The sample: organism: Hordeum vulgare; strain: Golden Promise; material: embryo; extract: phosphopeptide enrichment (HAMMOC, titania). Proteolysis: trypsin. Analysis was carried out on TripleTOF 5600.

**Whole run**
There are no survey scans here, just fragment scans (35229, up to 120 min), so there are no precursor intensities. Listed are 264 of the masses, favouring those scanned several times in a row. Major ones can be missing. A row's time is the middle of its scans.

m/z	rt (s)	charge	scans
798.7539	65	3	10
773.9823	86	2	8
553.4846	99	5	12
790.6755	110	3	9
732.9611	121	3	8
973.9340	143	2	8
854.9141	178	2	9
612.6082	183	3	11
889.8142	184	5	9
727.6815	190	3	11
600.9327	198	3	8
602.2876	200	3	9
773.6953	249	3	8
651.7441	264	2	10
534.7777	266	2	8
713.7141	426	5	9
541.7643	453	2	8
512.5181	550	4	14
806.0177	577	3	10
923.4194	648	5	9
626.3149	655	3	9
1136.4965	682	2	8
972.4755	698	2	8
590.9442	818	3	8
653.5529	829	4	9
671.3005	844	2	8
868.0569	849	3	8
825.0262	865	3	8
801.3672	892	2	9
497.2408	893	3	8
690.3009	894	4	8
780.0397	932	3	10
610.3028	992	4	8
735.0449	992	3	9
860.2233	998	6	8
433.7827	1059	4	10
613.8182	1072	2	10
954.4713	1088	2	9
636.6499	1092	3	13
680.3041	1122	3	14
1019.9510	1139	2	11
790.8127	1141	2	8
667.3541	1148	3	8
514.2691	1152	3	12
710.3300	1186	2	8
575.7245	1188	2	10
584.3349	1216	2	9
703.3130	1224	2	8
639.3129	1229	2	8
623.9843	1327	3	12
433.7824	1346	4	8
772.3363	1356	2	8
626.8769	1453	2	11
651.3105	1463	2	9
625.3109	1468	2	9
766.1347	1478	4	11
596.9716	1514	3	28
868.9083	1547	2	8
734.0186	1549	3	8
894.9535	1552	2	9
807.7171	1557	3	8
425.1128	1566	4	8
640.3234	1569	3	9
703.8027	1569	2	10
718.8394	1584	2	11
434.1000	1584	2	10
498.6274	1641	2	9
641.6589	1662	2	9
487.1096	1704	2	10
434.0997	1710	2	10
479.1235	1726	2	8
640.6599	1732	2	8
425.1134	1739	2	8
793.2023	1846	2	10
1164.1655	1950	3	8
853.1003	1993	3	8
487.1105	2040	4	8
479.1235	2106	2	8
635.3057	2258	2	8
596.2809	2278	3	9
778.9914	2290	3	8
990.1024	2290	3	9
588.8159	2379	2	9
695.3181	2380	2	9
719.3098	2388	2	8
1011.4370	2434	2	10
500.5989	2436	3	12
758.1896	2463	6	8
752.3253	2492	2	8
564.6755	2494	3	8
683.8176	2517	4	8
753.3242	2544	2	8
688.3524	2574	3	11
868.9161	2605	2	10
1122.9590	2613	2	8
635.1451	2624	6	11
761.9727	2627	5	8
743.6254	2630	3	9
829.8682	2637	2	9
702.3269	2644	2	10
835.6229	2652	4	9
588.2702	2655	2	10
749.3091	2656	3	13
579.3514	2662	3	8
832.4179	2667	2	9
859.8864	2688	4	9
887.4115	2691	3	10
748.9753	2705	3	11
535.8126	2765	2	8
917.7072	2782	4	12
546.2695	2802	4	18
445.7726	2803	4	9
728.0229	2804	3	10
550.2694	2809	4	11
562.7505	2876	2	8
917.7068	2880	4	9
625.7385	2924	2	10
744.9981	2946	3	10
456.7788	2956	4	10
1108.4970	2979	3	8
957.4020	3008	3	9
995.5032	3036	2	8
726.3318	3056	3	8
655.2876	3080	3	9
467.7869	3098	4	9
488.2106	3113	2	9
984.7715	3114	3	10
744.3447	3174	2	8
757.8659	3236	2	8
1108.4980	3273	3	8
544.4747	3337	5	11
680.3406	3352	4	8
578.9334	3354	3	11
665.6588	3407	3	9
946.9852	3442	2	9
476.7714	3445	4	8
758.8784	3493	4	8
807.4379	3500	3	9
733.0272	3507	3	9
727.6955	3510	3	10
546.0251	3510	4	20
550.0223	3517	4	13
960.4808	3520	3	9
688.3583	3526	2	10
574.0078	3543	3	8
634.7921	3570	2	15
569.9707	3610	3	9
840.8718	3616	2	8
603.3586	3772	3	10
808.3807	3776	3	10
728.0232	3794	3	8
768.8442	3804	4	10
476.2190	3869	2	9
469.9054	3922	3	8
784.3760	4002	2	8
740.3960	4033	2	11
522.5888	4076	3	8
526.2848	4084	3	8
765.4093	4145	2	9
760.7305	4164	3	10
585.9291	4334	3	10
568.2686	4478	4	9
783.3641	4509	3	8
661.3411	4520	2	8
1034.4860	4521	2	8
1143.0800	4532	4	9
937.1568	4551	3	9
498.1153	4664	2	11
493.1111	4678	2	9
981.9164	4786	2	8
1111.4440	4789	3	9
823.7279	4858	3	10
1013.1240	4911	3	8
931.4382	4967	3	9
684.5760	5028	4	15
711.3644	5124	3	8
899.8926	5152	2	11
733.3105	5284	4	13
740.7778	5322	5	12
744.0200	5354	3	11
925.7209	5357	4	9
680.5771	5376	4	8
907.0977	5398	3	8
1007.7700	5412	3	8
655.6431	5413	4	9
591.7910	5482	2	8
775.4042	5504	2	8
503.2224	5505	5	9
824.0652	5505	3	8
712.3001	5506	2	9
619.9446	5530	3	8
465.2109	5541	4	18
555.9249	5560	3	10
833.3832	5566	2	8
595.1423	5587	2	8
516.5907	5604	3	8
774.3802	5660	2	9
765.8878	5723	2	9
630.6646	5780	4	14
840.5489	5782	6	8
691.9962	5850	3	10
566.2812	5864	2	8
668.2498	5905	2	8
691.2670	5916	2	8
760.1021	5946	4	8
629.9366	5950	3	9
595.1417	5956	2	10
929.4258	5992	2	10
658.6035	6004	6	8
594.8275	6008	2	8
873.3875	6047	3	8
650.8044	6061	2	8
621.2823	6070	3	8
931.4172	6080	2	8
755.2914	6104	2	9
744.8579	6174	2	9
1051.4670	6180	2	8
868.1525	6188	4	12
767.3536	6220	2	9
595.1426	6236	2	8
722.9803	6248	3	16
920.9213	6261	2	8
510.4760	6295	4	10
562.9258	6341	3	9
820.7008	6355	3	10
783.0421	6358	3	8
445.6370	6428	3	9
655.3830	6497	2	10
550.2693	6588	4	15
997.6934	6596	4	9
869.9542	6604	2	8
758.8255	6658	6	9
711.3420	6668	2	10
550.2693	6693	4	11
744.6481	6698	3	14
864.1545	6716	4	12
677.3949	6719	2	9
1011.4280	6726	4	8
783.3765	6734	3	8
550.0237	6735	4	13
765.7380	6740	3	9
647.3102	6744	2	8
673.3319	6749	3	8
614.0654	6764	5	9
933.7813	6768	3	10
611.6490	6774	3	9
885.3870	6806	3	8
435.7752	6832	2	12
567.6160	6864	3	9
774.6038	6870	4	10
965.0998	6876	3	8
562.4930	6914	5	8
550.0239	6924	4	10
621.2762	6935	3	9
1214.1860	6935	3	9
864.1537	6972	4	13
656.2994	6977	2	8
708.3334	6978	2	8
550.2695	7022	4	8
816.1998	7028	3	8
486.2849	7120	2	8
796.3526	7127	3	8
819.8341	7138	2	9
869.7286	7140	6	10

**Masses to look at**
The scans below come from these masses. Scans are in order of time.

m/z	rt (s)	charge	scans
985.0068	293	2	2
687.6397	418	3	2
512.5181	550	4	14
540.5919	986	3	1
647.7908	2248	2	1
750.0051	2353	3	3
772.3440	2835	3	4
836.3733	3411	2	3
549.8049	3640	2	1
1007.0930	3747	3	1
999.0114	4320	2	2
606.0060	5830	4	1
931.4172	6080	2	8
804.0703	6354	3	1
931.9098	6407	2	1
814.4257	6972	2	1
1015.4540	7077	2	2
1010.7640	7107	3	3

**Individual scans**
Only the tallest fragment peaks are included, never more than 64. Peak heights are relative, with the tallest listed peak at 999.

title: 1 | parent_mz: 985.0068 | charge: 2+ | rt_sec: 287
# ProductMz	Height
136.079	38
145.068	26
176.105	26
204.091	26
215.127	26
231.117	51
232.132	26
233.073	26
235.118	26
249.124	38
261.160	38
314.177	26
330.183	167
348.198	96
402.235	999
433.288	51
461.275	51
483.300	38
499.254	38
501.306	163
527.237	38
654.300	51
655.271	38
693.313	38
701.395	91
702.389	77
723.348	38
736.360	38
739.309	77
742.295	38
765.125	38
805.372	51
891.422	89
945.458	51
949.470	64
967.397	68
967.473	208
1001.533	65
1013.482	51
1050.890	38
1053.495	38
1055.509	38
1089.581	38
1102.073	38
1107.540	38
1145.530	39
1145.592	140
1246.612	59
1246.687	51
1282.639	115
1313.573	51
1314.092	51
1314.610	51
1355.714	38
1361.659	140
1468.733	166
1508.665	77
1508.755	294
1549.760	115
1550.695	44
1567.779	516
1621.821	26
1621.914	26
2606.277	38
Identified fragments: 402.235 is y4; 501.306 is y5; 1001.533 is y9; 1145.592 is y11; 1361.659 is y13; 1508.755 is y14; 1621.821 is y15; 249.124 is b2; 348.198 is b3; 461.275 is b4; 1055.509 is b10; 1282.639 is b12; 1468.733 is b13; 1567.779 is b14; 483.300 is y5-18; 231.117 is b2-18; 330.183 is b3-18; 1549.760 is b14-18; 261.160 is internal IF
Candidate peptides:
1. FTVIFDTGSSNLWVPSAK	0.99

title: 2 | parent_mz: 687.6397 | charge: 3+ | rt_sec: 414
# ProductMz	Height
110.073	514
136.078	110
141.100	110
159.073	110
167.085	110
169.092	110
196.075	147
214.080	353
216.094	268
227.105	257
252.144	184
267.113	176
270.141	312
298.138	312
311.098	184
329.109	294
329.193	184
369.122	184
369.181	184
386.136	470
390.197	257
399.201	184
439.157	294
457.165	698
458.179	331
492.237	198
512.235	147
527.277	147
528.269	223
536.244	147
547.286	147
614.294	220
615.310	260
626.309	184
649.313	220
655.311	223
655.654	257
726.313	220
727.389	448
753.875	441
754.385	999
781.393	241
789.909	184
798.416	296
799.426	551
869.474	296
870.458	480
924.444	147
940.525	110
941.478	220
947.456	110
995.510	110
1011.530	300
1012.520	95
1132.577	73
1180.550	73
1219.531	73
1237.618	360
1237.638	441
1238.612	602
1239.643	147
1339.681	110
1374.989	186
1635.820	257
Identified fragments: 527.277 is y5; 614.294 is y6; 727.389 is y7; 798.416 is y8; 869.474 is y9; 1011.530 is y11; 1237.638 is y13; 753.875 is y16^2; 947.456 is y21^2; 781.393 is y8-17; 214.080 is b3-98; 329.109 is b4-98; 386.136 is b5-98; 457.165 is b6-98; 726.313 is b9-98; 298.138 is internal PEA; 110.073 is immonium H
Candidate peptides:
1. S[Phospho]SGDGAPATPEAAAAISAGSHR	0.95
2. SS[Phospho]GDGAPATPEAAAAISAGSHR	0.05
Localization is not certain.

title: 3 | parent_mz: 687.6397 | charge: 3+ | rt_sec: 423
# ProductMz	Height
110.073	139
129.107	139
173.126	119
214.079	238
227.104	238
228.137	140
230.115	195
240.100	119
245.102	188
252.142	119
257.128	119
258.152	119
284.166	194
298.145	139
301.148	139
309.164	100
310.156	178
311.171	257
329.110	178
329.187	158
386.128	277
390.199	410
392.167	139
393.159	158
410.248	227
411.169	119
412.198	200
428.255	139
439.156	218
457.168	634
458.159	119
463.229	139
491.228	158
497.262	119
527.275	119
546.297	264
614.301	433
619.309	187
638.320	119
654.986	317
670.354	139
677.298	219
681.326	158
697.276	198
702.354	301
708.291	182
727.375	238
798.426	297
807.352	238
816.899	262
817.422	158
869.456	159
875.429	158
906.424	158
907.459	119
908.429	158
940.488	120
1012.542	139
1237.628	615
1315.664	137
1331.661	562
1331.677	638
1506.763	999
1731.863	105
The same precursor as scan 2 and at about the same time. The peaks in common include scan 2's y5, y6, y7, y8, y9 and y13.
Identified fragments: 527.275 is y5; 614.301 is y6; 727.375 is y7; 798.426 is y8; 869.456 is y9; 940.488 is y10; 1237.628 is y13; 619.309 is y13^2; 1506.763 is y16; 875.429 is y19^2; 497.262 is y11-18^2; 1731.863 is y19-18; 214.079 is b3-98; 329.110 is b4-98; 386.128 is b5-98; 457.168 is b6-98; 654.986 is prec-98^3; 110.073 is immonium H
Candidate peptides:
1. S[Phospho]SGDGAPATPEAAAAISAGSHR	0.75
2. SS[Phospho]GDGAPATPEAAAAISAGSHR	0.20
Localization is not certain.

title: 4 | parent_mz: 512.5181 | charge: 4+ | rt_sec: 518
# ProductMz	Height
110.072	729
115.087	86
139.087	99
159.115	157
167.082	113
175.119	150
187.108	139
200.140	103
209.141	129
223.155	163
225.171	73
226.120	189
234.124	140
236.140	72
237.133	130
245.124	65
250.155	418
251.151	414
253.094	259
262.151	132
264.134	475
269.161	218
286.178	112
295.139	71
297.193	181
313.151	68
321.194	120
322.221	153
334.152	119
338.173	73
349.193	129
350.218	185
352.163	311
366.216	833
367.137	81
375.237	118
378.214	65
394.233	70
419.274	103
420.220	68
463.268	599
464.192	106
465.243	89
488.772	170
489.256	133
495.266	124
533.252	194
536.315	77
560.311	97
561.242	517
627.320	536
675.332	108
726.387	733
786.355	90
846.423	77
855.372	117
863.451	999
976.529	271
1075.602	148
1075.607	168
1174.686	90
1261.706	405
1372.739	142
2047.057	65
Identified fragments: 175.119 is y1; 262.151 is y2; 375.237 is y3; 627.320 is y5; 726.387 is y6; 863.451 is y7; 976.529 is y8; 488.772 is y8^2; 1075.602 is y9; 1174.686 is y10; 1261.706 is y11; 200.140 is b2; 367.137 is b3; 464.192 is b4; 561.242 is b5; 786.355 is b7; 245.124 is y2-17; 495.266 is y4-17; 846.423 is y7-17; 1372.739 is y12-17; 269.161 is b3-98; 366.216 is b4-98; 463.268 is b5-98; 560.311 is b6-98; 855.372 is b8-18; 533.252 is a5; 2047.057 is prec; 159.115 is internal SV-28; 187.108 is internal SV; 209.141 is internal HV-28; 223.155 is internal LH-28; 226.120 is internal PQ; 237.133 is internal HV; 251.151 is internal LH; 253.094 is internal DH; 286.178 is internal SVV; 295.139 is internal PQS-18; 313.151 is internal PQS; 350.218 is internal VLH; 352.163 is internal HVD; 465.243 is internal LHVD; 110.072 is immonium H
Candidate peptides:
1. KAS[Phospho]PPPQSVVLHVDHLSR	0.99

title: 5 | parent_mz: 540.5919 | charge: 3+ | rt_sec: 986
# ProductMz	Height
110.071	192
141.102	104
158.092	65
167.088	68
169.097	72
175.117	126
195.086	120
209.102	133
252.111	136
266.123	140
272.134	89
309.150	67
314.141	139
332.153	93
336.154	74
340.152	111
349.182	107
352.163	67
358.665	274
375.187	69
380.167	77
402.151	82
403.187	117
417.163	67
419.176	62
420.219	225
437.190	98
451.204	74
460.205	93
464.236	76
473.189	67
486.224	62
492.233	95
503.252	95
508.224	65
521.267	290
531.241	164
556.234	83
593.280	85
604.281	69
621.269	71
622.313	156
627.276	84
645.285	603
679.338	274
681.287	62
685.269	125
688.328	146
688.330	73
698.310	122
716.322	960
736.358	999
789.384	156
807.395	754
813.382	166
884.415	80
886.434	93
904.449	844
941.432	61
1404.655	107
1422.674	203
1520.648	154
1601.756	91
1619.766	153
Identified fragments: 175.117 is y1; 349.182 is y3; 420.219 is y4; 521.267 is y5; 622.313 is y6; 679.338 is y7; 736.358 is y8; 807.395 is y9; 904.449 is y10; 209.102 is b2; 266.123 is b3; 403.187 is b4; 460.205 is b5; 531.241 is b6; 645.285 is b7; 716.322 is b8; 358.665 is b8^2; 813.382 is b9; 884.415 is b10; 941.432 is b11; 158.092 is y1-17; 332.153 is y3-17; 503.252 is y5-18; 789.384 is y9-18; 886.434 is y10-18; 627.276 is b7-18; 314.141 is b7-18^2; 698.310 is b8-18; 375.187 is a4; 688.328 is a8; 1619.766 is prec; 141.102 is internal AP-28; 169.097 is internal AP; 195.086 is internal HG; 252.111 is internal GHG; 380.167 is internal HGAN; 110.071 is immonium H
Candidate peptides:
1. AHGHGANAPAGGTTASSR	0.99

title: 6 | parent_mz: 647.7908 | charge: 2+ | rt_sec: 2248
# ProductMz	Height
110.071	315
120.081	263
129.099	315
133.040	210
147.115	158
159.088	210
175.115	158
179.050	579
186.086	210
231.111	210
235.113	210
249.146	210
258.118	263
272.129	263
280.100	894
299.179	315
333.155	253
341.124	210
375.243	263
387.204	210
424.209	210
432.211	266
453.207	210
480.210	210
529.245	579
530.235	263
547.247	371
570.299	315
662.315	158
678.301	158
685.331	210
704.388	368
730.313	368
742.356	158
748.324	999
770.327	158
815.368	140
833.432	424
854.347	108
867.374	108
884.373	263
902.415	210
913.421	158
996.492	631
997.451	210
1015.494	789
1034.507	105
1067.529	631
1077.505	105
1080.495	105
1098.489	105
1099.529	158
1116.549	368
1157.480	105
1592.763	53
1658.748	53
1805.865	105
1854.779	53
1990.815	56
Identified fragments: 179.050 is y1; 280.100 is y2; 480.210 is y4; 748.324 is y7; 333.155 is b3; 547.247 is b5; 815.368 is b8; 902.415 is b9; 1015.494 is b10; 1116.549 is b11; 730.313 is y7-18; 529.245 is b5-18; 884.373 is b9-18; 120.081 is immonium F
Candidate peptides:
1. QFGVDPGNSLTC[Carbamidomethyl]	0.99

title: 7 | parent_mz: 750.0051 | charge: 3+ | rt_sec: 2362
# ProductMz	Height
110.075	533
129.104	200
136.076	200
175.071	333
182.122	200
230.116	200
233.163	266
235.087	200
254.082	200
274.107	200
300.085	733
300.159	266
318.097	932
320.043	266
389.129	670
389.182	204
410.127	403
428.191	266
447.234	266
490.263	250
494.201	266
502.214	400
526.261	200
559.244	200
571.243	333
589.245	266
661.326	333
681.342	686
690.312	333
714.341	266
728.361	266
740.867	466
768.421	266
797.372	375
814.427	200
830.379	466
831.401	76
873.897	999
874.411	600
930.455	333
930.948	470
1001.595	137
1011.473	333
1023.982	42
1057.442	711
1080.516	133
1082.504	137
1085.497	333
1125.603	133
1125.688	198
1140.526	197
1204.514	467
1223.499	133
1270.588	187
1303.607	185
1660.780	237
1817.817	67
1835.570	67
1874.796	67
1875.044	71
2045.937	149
Identified fragments: 447.234 is y3; 681.342 is y5; 1057.442 is y9; 1204.514 is y10; 830.379 is y15^2; 873.897 is y16^2; 2045.937 is y19; 318.097 is b3; 389.129 is b4; 502.214 is b5; 589.245 is b6; 1140.526 is y10-64; 300.085 is b3-18; 571.243 is b6-18; 175.071 is a2; 136.076 is immonium Y
Candidate peptides:
1. DSDALSGGELVFGGM[Oxidation]DPHHYK	0.99

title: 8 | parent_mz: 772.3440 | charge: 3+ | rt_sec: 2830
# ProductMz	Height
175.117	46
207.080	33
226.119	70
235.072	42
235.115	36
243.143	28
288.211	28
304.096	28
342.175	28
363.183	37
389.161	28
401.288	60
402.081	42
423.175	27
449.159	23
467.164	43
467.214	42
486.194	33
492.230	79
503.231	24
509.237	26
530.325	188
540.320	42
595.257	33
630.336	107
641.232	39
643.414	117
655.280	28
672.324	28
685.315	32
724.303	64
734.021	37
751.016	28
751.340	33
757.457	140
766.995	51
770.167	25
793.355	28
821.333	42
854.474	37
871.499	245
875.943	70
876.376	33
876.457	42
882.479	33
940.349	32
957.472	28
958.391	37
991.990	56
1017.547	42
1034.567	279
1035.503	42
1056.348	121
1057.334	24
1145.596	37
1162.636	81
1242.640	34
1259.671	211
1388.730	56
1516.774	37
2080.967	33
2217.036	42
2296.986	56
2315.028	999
Identified fragments: 175.117 is y1; 401.288 is y3; 530.325 is y4; 643.414 is y5; 757.457 is y6; 871.499 is y7; 1034.567 is y8; 1162.636 is y9; 1259.671 is y10; 630.336 is y10^2; 1388.730 is y11; 1516.774 is y12; 875.943 is y14^2; 957.472 is y15^2; 2080.967 is y16; 235.072 is b2; 402.081 is b3; 1056.348 is b8; 641.232 is b10^2; 854.474 is y7-17; 1017.547 is y8-17; 1145.596 is y9-17; 1242.640 is y10-17; 991.990 is y16-98^2; 1035.503 is y17-98^2; 304.096 is b3-98; 467.164 is b4-98; 958.391 is b8-98; 207.080 is a2; 2315.028 is prec; 226.119 is internal PQ; 342.175 is internal NNI
Candidate peptides:
1. M[Oxidation]SS[Phospho]YPHQEPQYNNIELIR	0.98

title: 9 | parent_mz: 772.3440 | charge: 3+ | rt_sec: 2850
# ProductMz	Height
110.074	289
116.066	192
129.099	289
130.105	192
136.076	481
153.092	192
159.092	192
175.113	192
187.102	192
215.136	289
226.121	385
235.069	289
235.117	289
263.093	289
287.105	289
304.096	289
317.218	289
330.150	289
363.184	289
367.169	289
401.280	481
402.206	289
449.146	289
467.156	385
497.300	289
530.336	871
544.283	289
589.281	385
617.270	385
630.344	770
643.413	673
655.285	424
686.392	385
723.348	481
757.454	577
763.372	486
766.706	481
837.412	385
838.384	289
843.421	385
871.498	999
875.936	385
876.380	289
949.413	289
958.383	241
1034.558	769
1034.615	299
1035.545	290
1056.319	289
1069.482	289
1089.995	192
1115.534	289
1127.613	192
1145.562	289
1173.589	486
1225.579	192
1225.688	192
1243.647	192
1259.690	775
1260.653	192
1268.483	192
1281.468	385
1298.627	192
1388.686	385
The same precursor as scan 8 and at about the same time. Recurring here: scan 8's y4, y5, y6, y7, y8, y10, y10^2 and y14^2.
Identified fragments: 401.280 is y3; 530.336 is y4; 643.413 is y5; 757.454 is y6; 871.498 is y7; 1034.558 is y8; 1259.690 is y10; 630.344 is y10^2; 875.936 is y14^2; 1281.468 is b10; 304.096 is b3-98; 467.156 is b4-98; 958.383 is b8-98; 617.270 is internal PQYNN; 110.074 is immonium H; 136.076 is immonium Y
Candidate peptides:
1. M[Oxidation]SS[Phospho]YPHQEPQYNNIELIR	0.55
2. M[Oxidation]S[Phospho]SYPHQEPQYNNIELIR	0.40
Localization is not certain.

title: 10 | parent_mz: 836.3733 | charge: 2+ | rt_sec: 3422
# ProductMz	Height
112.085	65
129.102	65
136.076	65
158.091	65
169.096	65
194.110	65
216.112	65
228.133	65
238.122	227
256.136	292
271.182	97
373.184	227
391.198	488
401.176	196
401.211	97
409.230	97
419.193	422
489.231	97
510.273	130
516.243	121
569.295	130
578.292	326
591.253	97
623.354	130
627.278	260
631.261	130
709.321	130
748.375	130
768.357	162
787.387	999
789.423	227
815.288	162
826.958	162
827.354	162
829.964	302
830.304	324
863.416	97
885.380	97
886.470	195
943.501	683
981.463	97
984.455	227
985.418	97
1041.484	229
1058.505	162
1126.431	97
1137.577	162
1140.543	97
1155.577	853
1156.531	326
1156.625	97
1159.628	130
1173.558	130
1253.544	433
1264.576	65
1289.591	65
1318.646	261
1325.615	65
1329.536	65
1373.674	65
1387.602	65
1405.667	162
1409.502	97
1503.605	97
Identified fragments: 510.273 is y4; 623.354 is y5; 984.455 is y8; 1041.484 is y9; 1253.544 is y11; 627.278 is y11^2; 169.096 is b2; 419.193 is b4; 516.243 is b5; 631.261 is b6; 158.091 is y1-17; 789.423 is y7-98; 886.470 is y8-98; 943.501 is y9-98; 1155.577 is y11-98; 578.292 is y11-98^2; 1318.646 is y12-98; 1405.667 is y13-98; 238.122 is b3-18; 401.176 is b4-18; 228.133 is a3; 391.198 is a4; 787.387 is prec-98^2; 827.354 is prec-18^2; 112.085 is immonium R-17; 136.076 is immonium Y
Candidate peptides:
1. APSYPDGPPS[Phospho]LTFSR	0.95

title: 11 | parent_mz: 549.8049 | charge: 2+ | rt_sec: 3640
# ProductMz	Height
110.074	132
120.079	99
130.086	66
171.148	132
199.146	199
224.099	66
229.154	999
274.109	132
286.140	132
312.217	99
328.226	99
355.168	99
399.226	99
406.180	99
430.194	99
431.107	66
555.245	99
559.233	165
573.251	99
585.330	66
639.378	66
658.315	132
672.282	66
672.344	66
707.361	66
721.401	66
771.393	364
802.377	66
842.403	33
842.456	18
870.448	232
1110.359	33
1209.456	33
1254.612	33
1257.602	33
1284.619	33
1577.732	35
Identified fragments: 229.154 is y2; 328.226 is y3; 199.146 is b2; 585.330 is b6; 771.393 is b8; 870.448 is b9; 171.148 is a2; 286.140 is internal GEV; 399.226 is internal VIAD
Candidate peptides:
1. VVIADSGEVPL	0.90

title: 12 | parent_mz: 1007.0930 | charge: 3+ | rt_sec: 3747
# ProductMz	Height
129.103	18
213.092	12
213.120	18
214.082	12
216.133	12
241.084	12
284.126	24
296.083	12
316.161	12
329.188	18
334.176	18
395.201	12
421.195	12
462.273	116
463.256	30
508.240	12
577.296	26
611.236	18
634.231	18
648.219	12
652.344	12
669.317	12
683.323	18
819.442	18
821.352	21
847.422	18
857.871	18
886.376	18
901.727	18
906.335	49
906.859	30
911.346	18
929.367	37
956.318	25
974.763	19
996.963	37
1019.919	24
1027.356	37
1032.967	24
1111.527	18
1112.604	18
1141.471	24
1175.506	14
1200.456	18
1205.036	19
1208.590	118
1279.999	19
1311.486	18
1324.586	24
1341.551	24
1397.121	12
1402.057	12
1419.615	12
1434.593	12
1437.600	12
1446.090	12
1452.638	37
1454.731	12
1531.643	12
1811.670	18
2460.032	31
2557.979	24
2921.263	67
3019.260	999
Identified fragments: 462.273 is y4; 577.296 is y5; 1111.527 is y9; 1208.590 is y10; 1452.638 is y12; 996.963 is y17^2; 1205.036 is y21^2; 1446.090 is y25^2; 329.188 is b3; 956.318 is b8; 1027.356 is b9; 1811.670 is b16; 906.335 is b16^2; 2557.979 is b22; 129.103 is y1-18; 1402.057 is y24-17^2; 1397.121 is y25-98^2; 1437.600 is y25-17^2; 929.367 is b9-98; 1141.471 is b11-98; 1341.551 is b13-98; 2460.032 is b22-98; 3019.260 is prec; 284.126 is internal APD
Candidate peptides:
1. KAES[Phospho]DSEEAPDAEKEDPEYELDPFAK	0.80
2. KAESDS[Phospho]EEAPDAEKEDPEYELDPFAK	0.05
Localization is not certain.

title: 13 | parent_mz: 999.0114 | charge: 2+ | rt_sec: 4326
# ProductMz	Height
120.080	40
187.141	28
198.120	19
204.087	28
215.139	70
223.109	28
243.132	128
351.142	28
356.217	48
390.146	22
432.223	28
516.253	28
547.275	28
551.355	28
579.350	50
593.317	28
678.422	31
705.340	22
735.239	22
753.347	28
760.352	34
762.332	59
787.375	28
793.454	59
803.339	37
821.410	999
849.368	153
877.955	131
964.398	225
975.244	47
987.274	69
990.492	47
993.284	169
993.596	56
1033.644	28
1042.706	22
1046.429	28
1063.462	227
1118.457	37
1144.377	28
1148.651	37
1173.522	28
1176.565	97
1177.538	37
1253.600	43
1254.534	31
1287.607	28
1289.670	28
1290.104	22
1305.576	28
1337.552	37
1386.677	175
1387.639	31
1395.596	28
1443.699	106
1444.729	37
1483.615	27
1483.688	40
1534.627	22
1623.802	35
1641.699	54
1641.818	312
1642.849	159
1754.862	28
Identified fragments: 432.223 is y3; 762.332 is y7; 849.368 is y8; 964.398 is y9; 1063.462 is y10; 1176.565 is y11; 1386.677 is y13; 1443.699 is y14; 1641.818 is y16; 821.410 is y16^2; 1754.862 is y17; 877.955 is y17^2; 243.132 is b2; 356.217 is b3; 1033.644 is b10; 1148.651 is b11; 1046.429 is y10-17; 1623.802 is y16-18; 215.139 is a2; 990.492 is prec-17^2; 579.350 is internal PTGPLL
Candidate peptides:
1. EIIPTGPLLVDSGGSEEQR	0.99

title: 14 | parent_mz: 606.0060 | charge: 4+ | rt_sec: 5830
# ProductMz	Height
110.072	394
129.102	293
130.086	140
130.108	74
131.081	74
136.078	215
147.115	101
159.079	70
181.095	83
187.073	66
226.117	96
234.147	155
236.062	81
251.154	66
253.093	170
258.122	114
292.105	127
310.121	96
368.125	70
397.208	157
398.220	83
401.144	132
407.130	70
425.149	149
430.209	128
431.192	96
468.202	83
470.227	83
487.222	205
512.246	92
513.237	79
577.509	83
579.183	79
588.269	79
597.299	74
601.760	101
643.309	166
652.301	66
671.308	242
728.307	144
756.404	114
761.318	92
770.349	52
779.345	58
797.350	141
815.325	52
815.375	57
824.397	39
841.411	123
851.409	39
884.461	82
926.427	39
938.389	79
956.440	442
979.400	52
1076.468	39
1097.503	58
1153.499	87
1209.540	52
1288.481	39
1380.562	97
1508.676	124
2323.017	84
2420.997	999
Identified fragments: 147.115 is y1; 234.147 is y2; 397.208 is y3; 1153.499 is y21^2; 187.073 is b2; 430.209 is b4; 487.222 is b5; 671.308 is b7; 841.411 is b9; 956.440 is b10; 1380.562 is b14; 1508.676 is b15; 129.102 is y1-18; 130.086 is y1-17; 824.397 is b9-17; 1076.468 is b11-17; 159.079 is a2; 601.760 is prec-17^4; 2420.997 is prec; 470.227 is internal PSLGD; 110.072 is immonium H; 136.078 is immonium Y
Candidate peptides:
1. DASRGPSLGDHDGDKS[Phospho]SFDYSK	0.50
2. DASRGPSLGDHDGDKSS[Phospho]FDYSK	0.50
Localization is not certain.

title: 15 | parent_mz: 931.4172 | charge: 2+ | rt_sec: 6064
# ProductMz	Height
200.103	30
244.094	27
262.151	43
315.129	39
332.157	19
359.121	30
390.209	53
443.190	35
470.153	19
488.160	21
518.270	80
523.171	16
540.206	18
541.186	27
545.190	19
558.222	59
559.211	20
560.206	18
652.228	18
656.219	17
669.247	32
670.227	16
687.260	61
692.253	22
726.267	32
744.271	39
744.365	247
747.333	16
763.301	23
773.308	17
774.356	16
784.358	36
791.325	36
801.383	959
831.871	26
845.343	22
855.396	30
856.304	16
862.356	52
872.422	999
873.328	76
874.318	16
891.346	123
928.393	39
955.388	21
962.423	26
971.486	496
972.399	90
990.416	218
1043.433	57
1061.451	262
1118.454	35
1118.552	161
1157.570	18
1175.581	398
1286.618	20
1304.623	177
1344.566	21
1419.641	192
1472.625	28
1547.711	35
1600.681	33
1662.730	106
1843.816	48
Identified fragments: 262.151 is y2; 390.209 is y3; 518.270 is y4; 744.365 is y6; 801.383 is y7; 872.422 is y8; 971.486 is y9; 1118.552 is y10; 1175.581 is y11; 1304.623 is y12; 1419.641 is y13; 1547.711 is y14; 774.356 is y14^2; 1662.730 is y15; 831.871 is y15^2; 200.103 is b2; 315.129 is b3; 443.190 is b4; 687.260 is b6; 744.271 is b7; 891.346 is b8; 990.416 is b9; 1061.451 is b10; 1344.566 is b13; 1472.625 is b14; 1600.681 is b15; 784.358 is y7-17; 855.396 is y8-17; 1157.570 is y11-18; 1286.618 is y12-18; 540.206 is b5-18; 541.186 is b5-17; 669.247 is b6-18; 670.227 is b6-17; 726.267 is b7-18; 873.328 is b8-18; 874.318 is b8-17; 972.399 is b9-18; 1043.433 is b10-18; 962.423 is a9; 244.094 is internal QD; 359.121 is internal DQD; 488.160 is internal DQDE
Candidate peptides:
1. AQDQDEGFVAGPEQQSR	0.99

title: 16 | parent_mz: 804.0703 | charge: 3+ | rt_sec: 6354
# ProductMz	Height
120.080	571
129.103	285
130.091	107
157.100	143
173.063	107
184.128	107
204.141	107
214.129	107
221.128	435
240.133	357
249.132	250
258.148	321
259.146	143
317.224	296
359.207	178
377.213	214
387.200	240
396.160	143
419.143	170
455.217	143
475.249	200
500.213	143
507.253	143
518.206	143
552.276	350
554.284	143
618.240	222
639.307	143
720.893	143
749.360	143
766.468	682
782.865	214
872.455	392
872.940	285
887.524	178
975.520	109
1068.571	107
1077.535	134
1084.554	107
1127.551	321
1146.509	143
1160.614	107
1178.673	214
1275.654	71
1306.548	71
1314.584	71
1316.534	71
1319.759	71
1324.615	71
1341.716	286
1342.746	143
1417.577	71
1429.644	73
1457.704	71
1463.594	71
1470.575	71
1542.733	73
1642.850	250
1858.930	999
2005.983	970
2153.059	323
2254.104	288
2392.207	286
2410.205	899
Identified fragments: 317.224 is y3; 887.524 is y8; 1178.673 is y11; 1341.716 is y12; 720.893 is y13^2; 1642.850 is y15; 872.455 is y16^2; 1858.930 is y17; 2005.983 is y18; 2153.059 is y19; 2254.104 is y20; 1127.551 is y20^2; 157.100 is b2; 258.148 is b3; 552.276 is b5; 240.133 is b3-18; 387.200 is b4-18; 129.103 is a2; 2410.205 is prec; 419.143 is internal DTSD; 120.080 is immonium F
Candidate peptides:
1. GVTFFDTSDVYGPHTNEILLGK	0.99

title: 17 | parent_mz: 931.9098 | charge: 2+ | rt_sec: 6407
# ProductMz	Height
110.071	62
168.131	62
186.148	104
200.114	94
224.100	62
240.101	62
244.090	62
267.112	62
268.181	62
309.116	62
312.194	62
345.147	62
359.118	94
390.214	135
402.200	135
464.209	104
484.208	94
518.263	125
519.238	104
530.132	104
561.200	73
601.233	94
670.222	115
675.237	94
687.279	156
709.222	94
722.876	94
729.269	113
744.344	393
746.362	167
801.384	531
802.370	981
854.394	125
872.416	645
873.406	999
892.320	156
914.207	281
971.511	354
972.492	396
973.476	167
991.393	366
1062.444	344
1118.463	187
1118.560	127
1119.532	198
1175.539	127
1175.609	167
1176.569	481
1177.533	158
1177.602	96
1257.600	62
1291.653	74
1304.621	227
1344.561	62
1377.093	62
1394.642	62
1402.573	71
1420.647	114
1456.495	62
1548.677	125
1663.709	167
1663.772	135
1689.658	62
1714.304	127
Identified fragments: 390.214 is y3; 802.370 is y7; 873.406 is y8; 972.492 is y9; 1119.532 is y10; 1176.569 is y11; 1420.647 is y13; 1548.677 is y14; 1663.709 is y15; 1118.463 is b11; 1344.561 is b13; 670.222 is b6-17; 359.118 is internal DQD
Candidate peptides:
1. AQDQDEGFVAGPEQ[Deamidated]QSR	0.35
2. AQDQ[Deamidated]DEGFVAGPEQQSR	0.20
Localization is not certain.

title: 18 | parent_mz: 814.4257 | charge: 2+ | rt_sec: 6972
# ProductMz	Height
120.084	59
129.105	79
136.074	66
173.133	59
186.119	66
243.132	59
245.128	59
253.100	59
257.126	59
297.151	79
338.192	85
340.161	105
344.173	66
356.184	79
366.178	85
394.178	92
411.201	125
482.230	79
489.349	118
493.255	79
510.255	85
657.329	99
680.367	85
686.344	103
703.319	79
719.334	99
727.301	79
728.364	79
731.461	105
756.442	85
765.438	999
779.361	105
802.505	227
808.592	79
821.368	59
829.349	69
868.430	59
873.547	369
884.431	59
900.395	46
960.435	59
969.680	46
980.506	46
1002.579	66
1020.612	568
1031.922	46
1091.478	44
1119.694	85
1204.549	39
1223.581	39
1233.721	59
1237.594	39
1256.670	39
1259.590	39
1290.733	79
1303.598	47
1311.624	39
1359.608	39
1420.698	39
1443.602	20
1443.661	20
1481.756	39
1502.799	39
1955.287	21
Identified fragments: 489.349 is y4; 731.461 is y6; 802.505 is y7; 873.547 is y8; 1020.612 is y9; 1119.694 is y10; 1233.721 is y11; 1290.733 is y12; 1481.756 is b14; 1002.579 is y9-18; 297.151 is b4-98; 411.201 is b5-98; 657.329 is b7-98; 728.364 is b8-98; 765.438 is prec-98^2; 243.132 is internal LE; 120.084 is immonium F
Candidate peptides:
1. IGS[Phospho]GNVFAALETLKK	0.99

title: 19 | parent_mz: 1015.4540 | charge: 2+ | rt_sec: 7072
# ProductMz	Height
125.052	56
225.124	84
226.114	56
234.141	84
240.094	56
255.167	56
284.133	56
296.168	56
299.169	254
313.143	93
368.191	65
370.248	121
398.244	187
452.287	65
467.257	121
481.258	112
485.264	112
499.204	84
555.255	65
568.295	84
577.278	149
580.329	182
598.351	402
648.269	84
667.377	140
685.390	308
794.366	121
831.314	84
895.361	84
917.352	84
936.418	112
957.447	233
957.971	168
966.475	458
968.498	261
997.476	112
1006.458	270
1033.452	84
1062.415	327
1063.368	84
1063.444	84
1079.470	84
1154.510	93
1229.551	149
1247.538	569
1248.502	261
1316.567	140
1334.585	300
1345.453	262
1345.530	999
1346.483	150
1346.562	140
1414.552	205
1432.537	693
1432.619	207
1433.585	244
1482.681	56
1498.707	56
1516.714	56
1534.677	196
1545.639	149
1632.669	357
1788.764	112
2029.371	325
Identified fragments: 234.141 is y2; 831.314 is y9; 1062.415 is y12; 1345.530 is y15; 1432.537 is y16; 1545.639 is y17; 1632.669 is y18; 1788.764 is y20; 299.169 is b3; 398.244 is b4; 485.264 is b5; 598.351 is b6; 685.390 is b7; 968.498 is b10; 1079.470 is y13-98; 1247.538 is y15-98; 1334.585 is y16-98; 1414.552 is y16-18; 1534.677 is y18-98; 225.124 is b2-17; 467.257 is b5-18; 667.377 is b7-18; 966.475 is prec-98^2; 1006.458 is prec-18^2
Candidate peptides:
1. LQGVSISPADGSSSSGGAS[Phospho]ASK	0.40
2. LQGVSISPADGSSSSGGASAS[Phospho]K	0.15
3. LQGVSISPADGSSS[Phospho]SGGASASK	0.15
4. LQGVSISPADGSSSS[Phospho]GGASASK	0.15
Localization is not certain.

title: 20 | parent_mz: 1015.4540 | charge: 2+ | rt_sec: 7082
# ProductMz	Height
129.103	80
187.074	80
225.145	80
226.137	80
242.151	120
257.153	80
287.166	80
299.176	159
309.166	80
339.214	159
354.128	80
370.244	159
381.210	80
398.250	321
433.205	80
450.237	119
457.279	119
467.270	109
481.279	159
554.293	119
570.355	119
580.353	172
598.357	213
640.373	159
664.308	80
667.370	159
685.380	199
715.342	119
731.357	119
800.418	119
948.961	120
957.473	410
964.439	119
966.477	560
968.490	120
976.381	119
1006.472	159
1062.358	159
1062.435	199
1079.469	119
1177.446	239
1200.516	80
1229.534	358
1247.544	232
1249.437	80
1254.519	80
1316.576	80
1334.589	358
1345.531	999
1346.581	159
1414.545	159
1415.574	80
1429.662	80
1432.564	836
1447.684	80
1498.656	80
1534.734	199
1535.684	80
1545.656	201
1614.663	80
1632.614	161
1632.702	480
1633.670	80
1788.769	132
Identified fragments: 1177.446 is y13; 1345.531 is y15; 1432.564 is y16; 1545.656 is y17; 1632.702 is y18; 1788.769 is y20; 242.151 is b2; 299.176 is b3; 598.357 is b6; 685.380 is b7; 968.490 is b10; 129.103 is y1-18; 287.166 is y3-98; 964.439 is y12-98; 1079.469 is y13-98; 1247.544 is y15-98; 1334.589 is y16-98; 1414.545 is y16-18; 1447.684 is y17-98; 1614.663 is y18-18; 381.210 is b4-17; 467.270 is b5-18; 580.353 is b6-18; 667.370 is b7-18; 966.477 is prec-98^2; 1006.472 is prec-18^2; 187.074 is internal AD
Candidate peptides:
1. LQGVSISPADGSSSSGGASAS[Phospho]K	0.45
2. LQGVSISPADGSSSSGGAS[Phospho]ASK	0.25
3. LQGVSISPADGSSSS[Phospho]GGASASK	0.05
4. LQGVSISPADGSSS[Phospho]SGGASASK	0.05
Localization is not certain.

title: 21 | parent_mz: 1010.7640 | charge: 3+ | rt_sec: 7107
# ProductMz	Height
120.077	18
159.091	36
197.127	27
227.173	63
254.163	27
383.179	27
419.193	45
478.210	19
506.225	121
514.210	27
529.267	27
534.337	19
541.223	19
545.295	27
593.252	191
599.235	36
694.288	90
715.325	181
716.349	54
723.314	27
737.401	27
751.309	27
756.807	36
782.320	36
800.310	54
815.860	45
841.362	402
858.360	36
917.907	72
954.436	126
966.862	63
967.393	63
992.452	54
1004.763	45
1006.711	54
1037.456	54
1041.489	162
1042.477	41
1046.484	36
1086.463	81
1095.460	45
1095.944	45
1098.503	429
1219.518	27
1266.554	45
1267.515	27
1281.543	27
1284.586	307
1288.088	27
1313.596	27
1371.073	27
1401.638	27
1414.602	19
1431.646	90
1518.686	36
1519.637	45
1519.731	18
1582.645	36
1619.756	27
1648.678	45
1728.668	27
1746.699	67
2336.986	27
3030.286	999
Identified fragments: 419.193 is y3; 506.225 is y4; 593.252 is y5; 694.288 is y6; 841.362 is y7; 954.436 is y8; 1041.489 is y9; 1098.503 is y10; 1284.586 is y11; 1431.646 is y12; 1518.686 is y13; 1619.756 is y14; 715.325 is b7; 1267.515 is b13; 756.807 is b16^2; 800.310 is b17^2; 1746.699 is b18; 1095.460 is b22^2; 2336.986 is b23; 1219.518 is b24^2; 1371.073 is b27^2; 1266.554 is y11-18; 541.223 is b6-18; 1313.596 is b15-98; 1414.602 is b16-98; 1728.668 is b18-18; 917.907 is b19-98^2; 1046.484 is b22-98^2; 1086.463 is b22-18^2; 1004.763 is prec-18^3; 3030.286 is prec; 254.163 is internal RP; 478.210 is internal SFWG; 159.091 is immonium W
Candidate peptides:
1. SAAEAERPGS[Phospho]SGSGSTSFWGSIFTSSEDR	0.30
2. SAAEAERPGSS[Phospho]GSGSTSFWGSIFTSSEDR	0.20
3. S[Phospho]AAEAERPGSSGSGSTSFWGSIFTSSEDR	0.20
4. SAAEAERPGSSGS[Phospho]GSTSFWGSIFTSSEDR	0.15
Localization is not certain.

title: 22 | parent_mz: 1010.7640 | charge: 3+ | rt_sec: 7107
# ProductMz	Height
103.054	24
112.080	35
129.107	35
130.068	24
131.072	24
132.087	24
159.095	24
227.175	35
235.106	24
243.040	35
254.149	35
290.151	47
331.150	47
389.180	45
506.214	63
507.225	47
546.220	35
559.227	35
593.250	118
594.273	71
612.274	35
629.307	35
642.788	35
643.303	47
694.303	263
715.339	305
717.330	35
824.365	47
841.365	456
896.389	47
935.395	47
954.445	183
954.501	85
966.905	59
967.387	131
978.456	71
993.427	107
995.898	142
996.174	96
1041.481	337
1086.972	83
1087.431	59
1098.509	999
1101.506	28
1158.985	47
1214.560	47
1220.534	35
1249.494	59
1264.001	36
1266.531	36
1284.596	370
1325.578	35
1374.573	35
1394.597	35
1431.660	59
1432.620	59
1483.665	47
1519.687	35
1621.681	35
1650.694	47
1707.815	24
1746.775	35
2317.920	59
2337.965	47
Identified fragments: 290.151 is y2; 506.214 is y4; 593.250 is y5; 694.303 is y6; 841.365 is y7; 954.445 is y8; 1041.481 is y9; 1098.509 is y10; 1284.596 is y11; 642.788 is y11^2; 1431.660 is y12; 559.227 is b6; 715.339 is b7; 594.273 is b13^2; 1432.620 is b16; 966.905 is b19^2
Candidate peptides:
1. SAAEAERPGSSGSGSTS[Phospho]FWGSIFTSSEDR	0.30
2. SAAEAERPGSSGSGS[Phospho]TSFWGSIFTSSEDR	0.20
3. SAAEAERPGS[Phospho]SGSGSTSFWGSIFTSSEDR	0.15
4. SAAEAERPGSS[Phospho]GSGSTSFWGSIFTSSEDR	0.10
Localization is not certain.

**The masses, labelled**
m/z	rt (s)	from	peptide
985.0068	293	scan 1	FTVIFDTGSSNLWVPSAK
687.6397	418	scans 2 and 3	S[Phospho]SGDGAPATPEAAAAISAGSHR (site uncertain)
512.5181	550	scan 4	KAS[Phospho]PPPQSVVLHVDHLSR
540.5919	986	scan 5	AHGHGANAPAGGTTASSR
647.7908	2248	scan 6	QFGVDPGNSLTC[Carbamidomethyl]
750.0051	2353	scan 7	DSDALSGGELVFGGM[Oxidation]DPHHYK
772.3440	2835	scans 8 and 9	M[Oxidation]SS[Phospho]YPHQEPQYNNIELIR
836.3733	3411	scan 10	APSYPDGPPS[Phospho]LTFSR
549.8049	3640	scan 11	VVIADSGEVPL
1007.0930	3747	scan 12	KAES[Phospho]DSEEAPDAEKEDPEYELDPFAK (site uncertain)
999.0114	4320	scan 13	EIIPTGPLLVDSGGSEEQR
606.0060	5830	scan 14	DASRGPSLGDHDGDKS[Phospho]SFDYSK (site uncertain)
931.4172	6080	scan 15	AQDQDEGFVAGPEQQSR
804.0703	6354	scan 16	GVTFFDTSDVYGPHTNEILLGK
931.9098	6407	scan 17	AQDQDEGFVAGPEQ[Deamidated]QSR (only a guess)
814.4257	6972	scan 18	IGS[Phospho]GNVFAALETLKK
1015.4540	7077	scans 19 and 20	LQGVSISPADGSSSSGGASAS[Phospho]K (only a guess)
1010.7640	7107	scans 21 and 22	SAAEAERPGSSGSGSTS[Phospho]FWGSIFTSSEDR (only a guess)